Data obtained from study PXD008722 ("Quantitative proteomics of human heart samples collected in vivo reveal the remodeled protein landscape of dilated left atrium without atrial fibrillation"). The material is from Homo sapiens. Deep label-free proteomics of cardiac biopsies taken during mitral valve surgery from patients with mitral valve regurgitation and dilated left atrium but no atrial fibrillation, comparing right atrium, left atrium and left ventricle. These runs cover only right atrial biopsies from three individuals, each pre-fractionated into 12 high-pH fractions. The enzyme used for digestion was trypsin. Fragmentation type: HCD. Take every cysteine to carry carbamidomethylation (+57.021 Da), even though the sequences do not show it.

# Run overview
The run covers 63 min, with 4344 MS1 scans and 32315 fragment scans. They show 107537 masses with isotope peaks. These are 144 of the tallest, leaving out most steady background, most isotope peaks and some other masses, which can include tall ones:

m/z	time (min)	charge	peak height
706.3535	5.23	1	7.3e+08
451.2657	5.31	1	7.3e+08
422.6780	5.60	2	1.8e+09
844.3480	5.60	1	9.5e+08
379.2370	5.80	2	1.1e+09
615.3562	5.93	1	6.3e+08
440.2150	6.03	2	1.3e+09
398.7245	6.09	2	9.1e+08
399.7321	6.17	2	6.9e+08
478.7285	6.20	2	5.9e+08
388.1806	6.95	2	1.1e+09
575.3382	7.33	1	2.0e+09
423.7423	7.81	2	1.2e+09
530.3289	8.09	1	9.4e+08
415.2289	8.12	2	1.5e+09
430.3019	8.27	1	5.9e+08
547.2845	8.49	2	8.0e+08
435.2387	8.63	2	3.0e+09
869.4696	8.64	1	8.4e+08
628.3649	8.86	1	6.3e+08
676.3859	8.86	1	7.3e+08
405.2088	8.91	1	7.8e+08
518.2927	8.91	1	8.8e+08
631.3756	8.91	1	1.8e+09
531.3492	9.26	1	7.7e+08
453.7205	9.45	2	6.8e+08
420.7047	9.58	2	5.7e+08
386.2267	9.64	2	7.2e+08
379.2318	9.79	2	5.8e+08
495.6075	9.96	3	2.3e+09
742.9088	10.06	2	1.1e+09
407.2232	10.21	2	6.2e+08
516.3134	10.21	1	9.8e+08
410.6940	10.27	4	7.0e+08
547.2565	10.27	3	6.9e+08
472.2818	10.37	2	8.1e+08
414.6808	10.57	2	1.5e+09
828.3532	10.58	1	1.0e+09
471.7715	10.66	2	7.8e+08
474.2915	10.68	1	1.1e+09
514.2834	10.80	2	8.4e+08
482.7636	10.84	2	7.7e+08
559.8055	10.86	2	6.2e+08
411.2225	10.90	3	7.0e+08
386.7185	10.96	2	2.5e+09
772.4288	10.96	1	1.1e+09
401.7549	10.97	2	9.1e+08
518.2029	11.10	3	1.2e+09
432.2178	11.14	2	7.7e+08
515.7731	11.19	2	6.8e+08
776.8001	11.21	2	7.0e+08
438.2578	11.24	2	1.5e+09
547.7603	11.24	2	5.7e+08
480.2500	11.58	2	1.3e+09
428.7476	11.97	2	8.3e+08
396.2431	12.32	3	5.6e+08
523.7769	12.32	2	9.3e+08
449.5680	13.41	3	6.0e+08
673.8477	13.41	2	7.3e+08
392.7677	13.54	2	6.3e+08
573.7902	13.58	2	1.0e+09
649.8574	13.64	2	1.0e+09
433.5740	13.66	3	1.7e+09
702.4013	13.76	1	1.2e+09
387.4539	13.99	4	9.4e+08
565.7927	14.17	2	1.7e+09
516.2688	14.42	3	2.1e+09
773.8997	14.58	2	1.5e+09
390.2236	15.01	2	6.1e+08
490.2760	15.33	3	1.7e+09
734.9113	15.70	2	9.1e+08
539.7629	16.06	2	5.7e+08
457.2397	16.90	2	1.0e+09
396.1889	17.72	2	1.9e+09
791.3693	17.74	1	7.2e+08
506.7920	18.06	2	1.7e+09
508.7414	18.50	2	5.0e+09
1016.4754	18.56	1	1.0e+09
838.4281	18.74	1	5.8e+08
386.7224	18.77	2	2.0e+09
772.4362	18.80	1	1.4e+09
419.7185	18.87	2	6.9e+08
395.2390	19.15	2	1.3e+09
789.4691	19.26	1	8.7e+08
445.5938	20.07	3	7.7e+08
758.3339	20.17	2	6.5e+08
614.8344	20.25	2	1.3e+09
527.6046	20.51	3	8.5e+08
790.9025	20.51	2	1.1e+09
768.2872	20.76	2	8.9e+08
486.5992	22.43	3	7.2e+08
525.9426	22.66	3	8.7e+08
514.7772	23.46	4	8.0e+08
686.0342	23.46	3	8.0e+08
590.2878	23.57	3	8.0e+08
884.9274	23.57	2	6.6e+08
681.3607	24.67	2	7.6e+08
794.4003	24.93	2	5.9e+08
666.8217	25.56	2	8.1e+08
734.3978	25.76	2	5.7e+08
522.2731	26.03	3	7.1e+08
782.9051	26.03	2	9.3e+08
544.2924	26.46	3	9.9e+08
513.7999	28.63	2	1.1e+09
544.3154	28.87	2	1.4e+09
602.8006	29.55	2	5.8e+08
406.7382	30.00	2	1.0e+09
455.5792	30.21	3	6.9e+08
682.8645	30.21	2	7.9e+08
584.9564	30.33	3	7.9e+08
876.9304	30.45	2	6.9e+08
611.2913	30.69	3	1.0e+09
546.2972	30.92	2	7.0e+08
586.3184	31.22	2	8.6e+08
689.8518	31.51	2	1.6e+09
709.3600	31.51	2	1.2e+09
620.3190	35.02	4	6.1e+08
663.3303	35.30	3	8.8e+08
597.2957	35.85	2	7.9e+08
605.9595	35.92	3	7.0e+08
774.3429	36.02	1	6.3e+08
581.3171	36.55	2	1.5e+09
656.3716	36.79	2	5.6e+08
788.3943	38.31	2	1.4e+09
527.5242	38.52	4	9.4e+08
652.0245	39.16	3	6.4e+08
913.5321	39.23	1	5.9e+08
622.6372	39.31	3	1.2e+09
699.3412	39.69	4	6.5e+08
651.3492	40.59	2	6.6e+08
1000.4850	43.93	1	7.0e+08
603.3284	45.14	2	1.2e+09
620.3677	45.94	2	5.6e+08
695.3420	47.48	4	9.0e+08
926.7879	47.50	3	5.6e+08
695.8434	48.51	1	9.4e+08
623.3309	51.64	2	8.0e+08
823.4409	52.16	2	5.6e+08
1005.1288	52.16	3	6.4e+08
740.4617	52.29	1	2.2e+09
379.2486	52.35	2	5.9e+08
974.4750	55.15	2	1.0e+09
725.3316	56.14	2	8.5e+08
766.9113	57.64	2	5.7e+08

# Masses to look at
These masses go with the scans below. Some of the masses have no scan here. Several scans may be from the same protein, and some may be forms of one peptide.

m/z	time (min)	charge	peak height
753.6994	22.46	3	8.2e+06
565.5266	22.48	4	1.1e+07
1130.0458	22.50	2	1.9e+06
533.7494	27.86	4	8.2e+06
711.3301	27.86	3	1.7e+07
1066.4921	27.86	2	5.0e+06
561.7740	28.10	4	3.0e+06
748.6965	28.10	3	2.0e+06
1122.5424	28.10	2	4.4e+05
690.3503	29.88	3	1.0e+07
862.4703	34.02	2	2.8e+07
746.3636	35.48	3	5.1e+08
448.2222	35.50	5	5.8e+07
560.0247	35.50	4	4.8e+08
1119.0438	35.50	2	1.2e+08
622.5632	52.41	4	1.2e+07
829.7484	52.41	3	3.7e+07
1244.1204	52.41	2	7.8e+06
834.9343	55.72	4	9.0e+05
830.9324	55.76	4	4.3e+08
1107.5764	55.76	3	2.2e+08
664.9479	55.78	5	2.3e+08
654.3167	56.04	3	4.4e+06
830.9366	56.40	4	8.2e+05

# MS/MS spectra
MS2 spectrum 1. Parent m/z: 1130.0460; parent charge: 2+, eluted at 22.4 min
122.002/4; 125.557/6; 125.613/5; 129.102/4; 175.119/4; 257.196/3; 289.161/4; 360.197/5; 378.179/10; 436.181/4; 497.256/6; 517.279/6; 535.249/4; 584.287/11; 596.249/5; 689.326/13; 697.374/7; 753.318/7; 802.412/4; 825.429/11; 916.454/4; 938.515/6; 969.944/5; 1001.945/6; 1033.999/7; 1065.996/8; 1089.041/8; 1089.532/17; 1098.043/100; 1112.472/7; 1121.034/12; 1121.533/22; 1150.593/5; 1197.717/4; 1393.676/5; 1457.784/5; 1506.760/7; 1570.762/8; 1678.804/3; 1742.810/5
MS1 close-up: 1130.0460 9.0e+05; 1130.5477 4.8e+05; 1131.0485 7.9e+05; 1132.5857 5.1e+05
Interpretation: KKMEGDLNEM(ox)EIQLSHANR (prob. 99%)
Protein: Myosin-6 (MYH6, P13533) (or a close relative)
Fragment ions: 175.119 y1; 289.161 y2; 360.197 y3; 497.256 y4; 584.287 y5; 697.374 y6; 825.429 y7; 938.515 y8; 1570.762 y13; 1742.810 y15; 1001.945 y17^2; 1065.996 y18^2; 257.196 b2; 517.279 b4; 689.326 b6; 802.412 b7; 916.454 b8; 1150.593 y10-64; 1393.676 y12-64; 1506.760 y13-64; 1678.804 y15-64; 969.944 y17-64^2; 1033.999 y18-64^2; 1098.043 p-64^2; 1121.034 p-18^2; 1121.533 p-17^2

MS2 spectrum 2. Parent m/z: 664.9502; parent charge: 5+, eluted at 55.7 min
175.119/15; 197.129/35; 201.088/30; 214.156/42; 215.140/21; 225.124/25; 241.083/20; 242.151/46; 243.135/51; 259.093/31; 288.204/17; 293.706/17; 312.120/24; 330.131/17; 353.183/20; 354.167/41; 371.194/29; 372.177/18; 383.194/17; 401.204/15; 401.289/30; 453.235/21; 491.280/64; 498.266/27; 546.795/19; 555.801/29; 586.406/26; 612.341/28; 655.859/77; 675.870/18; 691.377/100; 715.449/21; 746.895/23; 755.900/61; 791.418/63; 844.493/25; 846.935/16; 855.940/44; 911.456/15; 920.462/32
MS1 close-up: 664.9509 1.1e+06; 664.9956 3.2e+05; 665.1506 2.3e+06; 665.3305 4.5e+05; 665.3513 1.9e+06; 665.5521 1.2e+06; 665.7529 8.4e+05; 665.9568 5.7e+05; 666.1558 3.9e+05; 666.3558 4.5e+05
Interpretation: QLEVEKLELQSALEEAEASLEHEEGKILR (prob. 99%)
Protein: Myosin-6 (MYH6, P13533)
Fragment ions: 175.119 y1; 288.204 y2; 401.289 y3; 586.406 y5; 293.706 y5^2; 715.449 y6; 844.493 y7; 491.280 y8^2; 555.801 y9^2; 612.341 y10^2; 655.859 y11^2; 691.377 y12^2; 755.900 y13^2; 791.418 y14^2; 855.940 y15^2; 920.462 y16^2; 242.151 b2; 371.194 b3; 546.795 y9-18^2; 746.895 y13-18^2; 846.935 y15-18^2; 911.456 y16-18^2; 225.124 b2-17; 353.183 b3-18; 354.167 b3-17; 453.235 b4-17; 675.870 b12-18^2; 214.156 a2; 201.088 internal EA; 215.140 internal LE-28; 241.083 internal EE-18; 243.135 internal LE; 259.093 internal EE; 312.120 internal EEA-18; 330.131 internal EEA; 372.177 internal LEE; 401.204 internal SALE

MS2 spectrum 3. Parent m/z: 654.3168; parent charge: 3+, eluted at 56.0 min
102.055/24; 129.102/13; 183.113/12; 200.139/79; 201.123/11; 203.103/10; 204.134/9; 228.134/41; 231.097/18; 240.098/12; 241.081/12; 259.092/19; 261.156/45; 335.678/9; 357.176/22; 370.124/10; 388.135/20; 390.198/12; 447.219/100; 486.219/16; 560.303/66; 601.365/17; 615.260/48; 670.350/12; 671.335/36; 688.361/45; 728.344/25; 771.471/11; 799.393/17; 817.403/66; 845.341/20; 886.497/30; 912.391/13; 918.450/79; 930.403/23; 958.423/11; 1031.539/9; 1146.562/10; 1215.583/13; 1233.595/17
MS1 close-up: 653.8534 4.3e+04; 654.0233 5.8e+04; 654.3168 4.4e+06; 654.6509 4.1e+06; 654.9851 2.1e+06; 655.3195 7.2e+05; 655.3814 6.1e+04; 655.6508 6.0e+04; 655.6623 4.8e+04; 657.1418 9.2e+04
Interpretation: NLQ(deam)EEISDLTEQLGEGGK (prob. 90%); or N(deam)LQEEISDLTEQLGEGGK (prob. 10%)
Localization is not certain.
Protein: Myosin-6 (MYH6, P13533)
Fragment ions (best match): 204.134 y2; 261.156 y3; 390.198 y4; 447.219 y5; 560.303 y6; 688.361 y7; 817.403 y8; 918.450 y9; 1031.539 y10; 1146.562 y11; 1233.595 y12; 228.134 b2; 357.176 b3; 486.219 b4; 615.260 b5; 728.344 b6; 930.403 b8; 129.102 y1-18; 670.350 y7-18; 671.335 y7-17; 335.678 y7-18^2; 799.393 y8-18; 1215.583 y12-18; 912.391 b8-18; 200.139 a2; 183.113 internal IS-18; 201.123 internal IS; 203.103 internal TE-28; 231.097 internal TE; 241.081 internal Q(deam)E-18; 259.092 internal Q(deam)E; 370.124 internal Q(deam)EE-18; 388.135 internal Q(deam)EE; 102.055 imm. E

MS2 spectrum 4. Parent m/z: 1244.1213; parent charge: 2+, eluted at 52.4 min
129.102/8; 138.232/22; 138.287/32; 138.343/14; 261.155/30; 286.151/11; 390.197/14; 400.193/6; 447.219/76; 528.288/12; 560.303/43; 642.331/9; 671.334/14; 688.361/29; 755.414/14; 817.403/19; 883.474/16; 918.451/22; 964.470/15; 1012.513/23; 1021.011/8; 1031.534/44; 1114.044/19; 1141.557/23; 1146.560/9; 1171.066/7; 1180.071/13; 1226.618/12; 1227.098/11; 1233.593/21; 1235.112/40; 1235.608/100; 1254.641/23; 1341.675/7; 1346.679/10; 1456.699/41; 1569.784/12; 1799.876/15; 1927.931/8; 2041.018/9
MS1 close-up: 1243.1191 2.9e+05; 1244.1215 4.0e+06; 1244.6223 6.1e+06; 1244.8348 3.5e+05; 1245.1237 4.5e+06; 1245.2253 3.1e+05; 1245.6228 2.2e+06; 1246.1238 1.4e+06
Relative to scan 3, this peptide measures about 526.30 Da heavier. The peaks in common include that scan's y5, y6, y7, y8, y9, y10, y11 and y12. Shifted by that mass: scan 3's b3 to 883.474 (b7 here), b4 to 1012.513 (b8 here), b5 to 1141.557 (b9 here), b6 to 1254.641 (b10 here), b8 to 1456.699 (b12 here).
Interpretation: RENKNLQEEISDLTEQLGEGGK (prob. 99%)
Protein: Myosin-6 (MYH6, P13533)
Fragment ions: 261.155 y3; 390.197 y4; 447.219 y5; 560.303 y6; 688.361 y7; 817.403 y8; 918.451 y9; 1031.534 y10; 1146.560 y11; 1233.593 y12; 1346.679 y13; 286.151 b2; 400.193 b3; 528.288 b4; 642.331 b5; 755.414 b6; 883.474 b7; 1012.513 b8; 1141.557 b9; 1254.641 b10; 1341.675 b11; 671.334 b11^2; 1456.699 b12; 1569.784 b13; 1799.876 b15; 1927.931 b16; 964.470 b16^2; 2041.018 b17; 1021.011 b17^2; 1114.044 b19^2; 1171.066 b21^2; 129.102 y1-18; 1235.112 p-18^2; 1235.608 p-17^2

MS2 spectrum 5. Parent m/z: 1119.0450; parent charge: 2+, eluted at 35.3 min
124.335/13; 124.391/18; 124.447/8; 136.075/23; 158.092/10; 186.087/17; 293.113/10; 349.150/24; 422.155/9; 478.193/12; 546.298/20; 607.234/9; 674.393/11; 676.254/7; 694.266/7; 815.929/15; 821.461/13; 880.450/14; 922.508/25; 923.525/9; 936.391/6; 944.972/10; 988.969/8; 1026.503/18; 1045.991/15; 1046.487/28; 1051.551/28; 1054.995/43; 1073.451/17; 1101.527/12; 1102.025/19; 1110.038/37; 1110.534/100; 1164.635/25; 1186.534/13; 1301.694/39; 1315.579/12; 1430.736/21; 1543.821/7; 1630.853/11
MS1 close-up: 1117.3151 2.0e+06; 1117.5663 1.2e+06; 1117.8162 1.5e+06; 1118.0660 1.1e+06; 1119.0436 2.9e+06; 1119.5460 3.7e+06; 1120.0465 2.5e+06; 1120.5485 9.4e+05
Interpretation: NAYEESLEHLETFKRENK (prob. 99%)
Protein: Myosin-6 (MYH6, P13533) (or a close relative)
Fragment ions: 546.298 y4; 674.393 y5; 821.461 y6; 922.508 y7; 1051.551 y8; 1164.635 y9; 1301.694 y10; 1430.736 y11; 1543.821 y12; 1630.853 y13; 815.929 y13^2; 880.450 y14^2; 944.972 y15^2; 1026.503 y16^2; 186.087 b2; 349.150 b3; 478.193 b4; 607.234 b5; 694.266 b6; 936.391 b8; 1073.451 b9; 1186.534 b10; 1315.579 b11; 988.969 b16^2; 1045.991 b17^2; 676.254 b6-18; 158.092 a2; 1110.038 p-18^2; 1110.534 p-17^2; 293.113 internal YE; 422.155 internal YEE; 136.075 imm. Y; 1046.487 b17^2 M+1

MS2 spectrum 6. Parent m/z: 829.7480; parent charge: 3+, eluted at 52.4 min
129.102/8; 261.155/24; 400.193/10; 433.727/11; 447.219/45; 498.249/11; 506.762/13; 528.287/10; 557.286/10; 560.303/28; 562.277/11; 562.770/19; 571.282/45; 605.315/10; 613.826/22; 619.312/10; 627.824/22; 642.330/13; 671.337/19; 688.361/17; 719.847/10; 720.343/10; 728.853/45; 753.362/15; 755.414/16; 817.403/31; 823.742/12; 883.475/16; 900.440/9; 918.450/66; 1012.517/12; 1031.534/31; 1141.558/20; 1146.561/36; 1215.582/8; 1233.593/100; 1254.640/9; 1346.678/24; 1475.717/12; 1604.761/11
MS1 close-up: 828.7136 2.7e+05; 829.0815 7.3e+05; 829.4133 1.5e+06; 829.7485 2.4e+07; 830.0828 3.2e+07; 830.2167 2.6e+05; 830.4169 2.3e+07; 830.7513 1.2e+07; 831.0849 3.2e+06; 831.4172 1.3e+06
Same neutral mass as scan 4, at another charge and at about the same time. The peaks in common include scan 4's y6, y7, y8, y9, y10, y11, y12 and y13.
Interpretation: RENKNLQEEISDLTEQLGEGGK (prob. 99%)
Protein: Myosin-6 (MYH6, P13533)
Fragment ions: 261.155 y3; 447.219 y5; 560.303 y6; 688.361 y7; 817.403 y8; 918.450 y9; 1031.534 y10; 1146.561 y11; 1233.593 y12; 1346.678 y13; 1475.717 y14; 1604.761 y15; 400.193 b3; 528.287 b4; 642.330 b5; 755.414 b6; 883.475 b7; 1012.517 b8; 506.762 b8^2; 1141.558 b9; 571.282 b9^2; 1254.640 b10; 627.824 b10^2; 671.337 b11^2; 728.853 b12^2; 900.440 b15^2; 129.102 y1-18; 1215.582 y12-18; 433.727 b7-17^2; 498.249 b8-17^2; 562.277 b9-18^2; 562.770 b9-17^2; 619.312 b10-17^2; 719.847 b12-18^2; 720.343 b12-17^2; 823.742 p-18^3

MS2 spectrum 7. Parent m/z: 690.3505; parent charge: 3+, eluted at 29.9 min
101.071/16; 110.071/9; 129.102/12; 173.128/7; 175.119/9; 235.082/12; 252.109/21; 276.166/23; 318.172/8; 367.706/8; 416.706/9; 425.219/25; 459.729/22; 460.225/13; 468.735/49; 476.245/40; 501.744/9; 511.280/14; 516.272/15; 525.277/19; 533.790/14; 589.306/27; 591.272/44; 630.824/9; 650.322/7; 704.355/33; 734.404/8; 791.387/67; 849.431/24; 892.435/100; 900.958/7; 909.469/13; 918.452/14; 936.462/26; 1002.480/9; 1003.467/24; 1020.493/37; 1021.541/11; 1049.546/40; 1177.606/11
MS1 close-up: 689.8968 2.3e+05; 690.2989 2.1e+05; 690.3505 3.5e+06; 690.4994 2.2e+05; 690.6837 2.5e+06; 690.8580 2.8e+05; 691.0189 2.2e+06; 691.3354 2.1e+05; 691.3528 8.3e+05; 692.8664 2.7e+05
Interpretation: NHQRVVDSLQTSLDAETR (prob. 99%)
Protein: Myosin-6 (MYH6, P13533)
Fragment ions: 175.119 y1; 276.166 y2; 476.245 y4; 591.272 y5; 704.355 y6; 791.387 y7; 892.435 y8; 1020.493 y9; 909.469 y16^2; 252.109 b2; 318.172 b5^2; 734.404 b6; 367.706 b6^2; 849.431 b7; 425.219 b7^2; 936.462 b8; 468.735 b8^2; 1049.546 b9; 525.277 b9^2; 1177.606 b10; 589.306 b10^2; 1002.480 y9-18; 1003.467 y9-17; 501.744 y9-18^2; 900.958 y16-17^2; 235.082 b2-17; 416.706 b7-17^2; 918.452 b8-18; 459.729 b8-18^2; 460.225 b8-17^2; 516.272 b9-18^2; 630.824 b11-18^2; 101.071 imm. Q; 110.071 imm. H

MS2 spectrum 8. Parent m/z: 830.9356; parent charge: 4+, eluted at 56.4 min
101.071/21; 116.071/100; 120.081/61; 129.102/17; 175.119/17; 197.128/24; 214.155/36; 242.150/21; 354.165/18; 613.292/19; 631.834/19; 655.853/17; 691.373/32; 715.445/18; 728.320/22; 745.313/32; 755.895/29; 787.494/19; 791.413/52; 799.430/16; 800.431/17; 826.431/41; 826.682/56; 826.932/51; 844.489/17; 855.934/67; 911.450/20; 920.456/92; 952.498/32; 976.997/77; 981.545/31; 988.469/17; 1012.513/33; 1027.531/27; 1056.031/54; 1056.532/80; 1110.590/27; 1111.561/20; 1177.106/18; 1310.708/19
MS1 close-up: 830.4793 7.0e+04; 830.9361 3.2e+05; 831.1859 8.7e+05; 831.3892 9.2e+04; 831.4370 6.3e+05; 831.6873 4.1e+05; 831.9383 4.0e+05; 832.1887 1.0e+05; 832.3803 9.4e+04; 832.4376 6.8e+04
Same neutral mass as scan 2, at another charge. Recurring here: that scan's y6, y7, y11^2, y12^2, y13^2, y14^2, y15^2 and y16^2.
Interpretation: QLEVEKLELQSALEEAEASLEHEEGKILR (prob. 99%)
Protein: Myosin-6 (MYH6, P13533)
Fragment ions: 175.119 y1; 715.445 y6; 844.489 y7; 981.545 y8; 1110.590 y9; 1310.708 y11; 655.853 y11^2; 691.373 y12^2; 755.895 y13^2; 791.413 y14^2; 855.934 y15^2; 920.456 y16^2; 976.997 y17^2; 1012.513 y18^2; 1056.031 y19^2; 242.150 b2; 911.450 y16-18^2; 354.165 b3-17; 952.498 b8-17; 101.071 a1; 214.155 a2; 826.682 p-17^4; 826.932 p-17^4 M+1; 1056.532 y19^2 M+1

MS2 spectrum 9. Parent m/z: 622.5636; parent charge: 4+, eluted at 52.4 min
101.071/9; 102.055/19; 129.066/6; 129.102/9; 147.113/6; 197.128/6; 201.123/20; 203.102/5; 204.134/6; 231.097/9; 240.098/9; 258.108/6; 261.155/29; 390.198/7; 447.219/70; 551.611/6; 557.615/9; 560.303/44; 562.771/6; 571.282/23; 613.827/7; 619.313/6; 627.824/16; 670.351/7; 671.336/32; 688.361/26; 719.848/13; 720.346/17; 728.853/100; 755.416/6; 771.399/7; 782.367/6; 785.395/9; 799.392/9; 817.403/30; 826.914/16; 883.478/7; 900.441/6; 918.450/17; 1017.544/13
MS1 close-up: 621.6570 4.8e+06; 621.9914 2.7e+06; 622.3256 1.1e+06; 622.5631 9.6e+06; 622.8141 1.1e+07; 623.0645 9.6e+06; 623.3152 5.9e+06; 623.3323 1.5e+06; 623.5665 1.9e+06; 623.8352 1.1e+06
Same neutral mass as scan 4, at another charge and at about the same time. Recurring here: that scan's b11^2, y3, y4, y5, y6, y7, y8 and y9.
Interpretation: RENKNLQEEISDLTEQLGEGGK (prob. 99%)
Protein: Myosin-6 (MYH6, P13533)
Fragment ions: 147.113 y1; 204.134 y2; 261.155 y3; 390.198 y4; 447.219 y5; 560.303 y6; 688.361 y7; 817.403 y8; 918.450 y9; 755.416 b6; 883.478 b7; 571.282 b9^2; 627.824 b10^2; 671.336 b11^2; 728.853 b12^2; 785.395 b13^2; 557.615 b14^3; 900.441 b15^2; 129.102 y1-18; 670.351 y7-18; 799.392 y8-18; 562.771 b9-17^2; 619.313 b10-17^2; 719.848 b12-18^2; 720.346 b12-17^2; 826.914 b14-18^2; 201.123 internal IS; 203.102 internal TE-28; 231.097 internal TE; 240.098 internal QE-18; 258.108 internal QE; 101.071 imm. Q; 102.055 imm. E

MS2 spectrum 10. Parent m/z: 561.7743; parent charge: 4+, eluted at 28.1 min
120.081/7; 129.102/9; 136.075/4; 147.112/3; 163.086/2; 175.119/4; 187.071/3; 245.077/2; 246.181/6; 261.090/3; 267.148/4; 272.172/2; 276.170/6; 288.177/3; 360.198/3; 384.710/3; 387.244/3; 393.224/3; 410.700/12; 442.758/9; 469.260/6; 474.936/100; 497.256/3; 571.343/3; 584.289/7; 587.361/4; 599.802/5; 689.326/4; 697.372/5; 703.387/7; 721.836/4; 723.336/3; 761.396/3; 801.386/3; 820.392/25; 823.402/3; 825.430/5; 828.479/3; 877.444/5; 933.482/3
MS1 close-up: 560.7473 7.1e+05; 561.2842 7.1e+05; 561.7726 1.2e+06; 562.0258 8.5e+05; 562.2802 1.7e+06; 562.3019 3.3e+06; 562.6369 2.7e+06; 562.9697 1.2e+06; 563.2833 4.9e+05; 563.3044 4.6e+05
Against scan 1, the neutral mass is about 15.01 Da lighter. The peaks in common include scan 1's b6, y1, y3, y4, y5, y6 and y7.
Interpretation: KKMEGDLN(deam)EMEIQLSHANR (prob. 95%)
Protein: Myosin-6 (MYH6, P13533) (or a close relative)
Fragment ions: 175.119 y1; 360.198 y3; 497.256 y4; 584.289 y5; 697.372 y6; 825.430 y7; 599.802 y10^2; 721.836 y12^2; 129.102 b2^2; 689.326 b6

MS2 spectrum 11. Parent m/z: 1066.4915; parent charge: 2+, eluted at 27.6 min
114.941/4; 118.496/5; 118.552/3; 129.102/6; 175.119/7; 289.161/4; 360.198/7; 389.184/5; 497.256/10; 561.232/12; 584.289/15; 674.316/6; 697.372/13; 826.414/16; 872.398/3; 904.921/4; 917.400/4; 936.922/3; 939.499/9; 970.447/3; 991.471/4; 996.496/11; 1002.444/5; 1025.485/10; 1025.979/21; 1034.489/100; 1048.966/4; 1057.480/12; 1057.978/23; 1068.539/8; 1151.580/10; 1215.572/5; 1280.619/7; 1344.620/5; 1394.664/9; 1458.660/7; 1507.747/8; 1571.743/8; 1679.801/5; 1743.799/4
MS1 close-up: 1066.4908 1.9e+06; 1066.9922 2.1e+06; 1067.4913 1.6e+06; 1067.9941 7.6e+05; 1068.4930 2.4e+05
Relative to scan 10, this peptide measures about 112.10 Da lighter. The peaks in common include that scan's y1, y3, y4, y5 and y6.
Interpretation: KMEGDLNEM(ox)EIQ(deam)LSHANR (prob. 99%)
Protein: Myosin-6 (MYH6, P13533) (or a close relative)
Fragment ions: 175.119 y1; 289.161 y2; 360.198 y3; 497.256 y4; 584.289 y5; 697.372 y6; 826.414 y7; 939.499 y8; 1068.539 y9; 1215.572 y10; 1344.620 y11; 1458.660 y12; 1571.743 y13; 1743.799 y15; 872.398 y15^2; 936.922 y16^2; 1002.444 y17^2; 389.184 b3; 561.232 b5; 674.316 b6; 917.400 b8; 1151.580 y10-64; 1280.619 y11-64; 1394.664 y12-64; 1507.747 y13-64; 1679.801 y15-64; 904.921 y16-64^2; 970.447 y17-64^2; 1034.489 p-64^2; 1057.480 p-18^2; 1057.978 p-17^2

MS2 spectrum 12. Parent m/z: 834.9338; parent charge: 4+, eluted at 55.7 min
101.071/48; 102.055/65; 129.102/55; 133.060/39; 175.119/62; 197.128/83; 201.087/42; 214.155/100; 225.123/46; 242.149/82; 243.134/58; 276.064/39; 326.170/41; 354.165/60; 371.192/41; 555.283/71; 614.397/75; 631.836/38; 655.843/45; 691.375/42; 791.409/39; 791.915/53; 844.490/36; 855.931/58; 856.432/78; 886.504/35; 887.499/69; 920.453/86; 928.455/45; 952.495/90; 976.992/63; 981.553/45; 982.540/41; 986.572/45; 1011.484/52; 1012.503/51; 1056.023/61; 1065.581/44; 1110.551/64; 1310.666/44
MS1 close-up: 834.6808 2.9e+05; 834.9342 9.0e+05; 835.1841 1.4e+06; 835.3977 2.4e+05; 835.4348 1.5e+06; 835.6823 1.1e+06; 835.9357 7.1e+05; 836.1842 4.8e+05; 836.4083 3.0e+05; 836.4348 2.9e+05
Interpretation: no reliable match

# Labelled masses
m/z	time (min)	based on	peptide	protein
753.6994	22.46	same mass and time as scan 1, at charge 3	KKMEGDLNEM(ox)EIQLSHANR	MYH6 (or a close relative)
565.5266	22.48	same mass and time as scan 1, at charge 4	KKMEGDLNEM(ox)EIQLSHANR	MYH6 (or a close relative)
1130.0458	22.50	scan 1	KKMEGDLNEM(ox)EIQLSHANR	MYH6 (or a close relative)
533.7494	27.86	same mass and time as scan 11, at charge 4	KMEGDLNEM(ox)EIQ(deam)LSHANR	MYH6 (or a close relative)
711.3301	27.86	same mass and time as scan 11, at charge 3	KMEGDLNEM(ox)EIQ(deam)LSHANR	MYH6 (or a close relative)
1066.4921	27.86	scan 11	KMEGDLNEM(ox)EIQ(deam)LSHANR	MYH6 (or a close relative)
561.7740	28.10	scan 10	KKMEGDLN(deam)EMEIQLSHANR	MYH6 (or a close relative)
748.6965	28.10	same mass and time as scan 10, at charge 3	KKMEGDLN(deam)EMEIQLSHANR	MYH6 (or a close relative)
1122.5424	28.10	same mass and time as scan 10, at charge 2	KKMEGDLN(deam)EMEIQLSHANR	MYH6 (or a close relative)
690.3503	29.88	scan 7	NHQRVVDSLQTSLDAETR	MYH6
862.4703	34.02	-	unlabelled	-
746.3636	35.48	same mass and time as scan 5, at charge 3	NAYEESLEHLETFKRENK	MYH6 (or a close relative)
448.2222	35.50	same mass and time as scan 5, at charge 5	NAYEESLEHLETFKRENK	MYH6 (or a close relative)
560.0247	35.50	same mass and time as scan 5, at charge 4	NAYEESLEHLETFKRENK	MYH6 (or a close relative)
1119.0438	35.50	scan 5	NAYEESLEHLETFKRENK	MYH6 (or a close relative)
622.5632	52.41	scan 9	RENKNLQEEISDLTEQLGEGGK	MYH6
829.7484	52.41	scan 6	RENKNLQEEISDLTEQLGEGGK	MYH6
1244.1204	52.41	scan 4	RENKNLQEEISDLTEQLGEGGK	MYH6
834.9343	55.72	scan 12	unlabelled	-
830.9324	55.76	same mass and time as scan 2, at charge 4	QLEVEKLELQSALEEAEASLEHEEGKILR	MYH6
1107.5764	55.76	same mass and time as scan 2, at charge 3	QLEVEKLELQSALEEAEASLEHEEGKILR	MYH6
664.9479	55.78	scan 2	QLEVEKLELQSALEEAEASLEHEEGKILR	MYH6
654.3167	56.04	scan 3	NLQ(deam)EEISDLTEQLGEGGK (site uncertain)	MYH6
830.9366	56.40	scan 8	QLEVEKLELQSALEEAEASLEHEEGKILR	MYH6

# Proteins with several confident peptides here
- Scans 1, 2, 3, 4, 5, 6, 7, 8, 9, 10 and 11: 7 peptides of Myosin-6 (MYH6, P13533). These scans cover residues 1488-1523, 1534-1562, 1591-1608 and 1618-1636 of its 1939 residues. 3 of the peptides could also come from a close relative.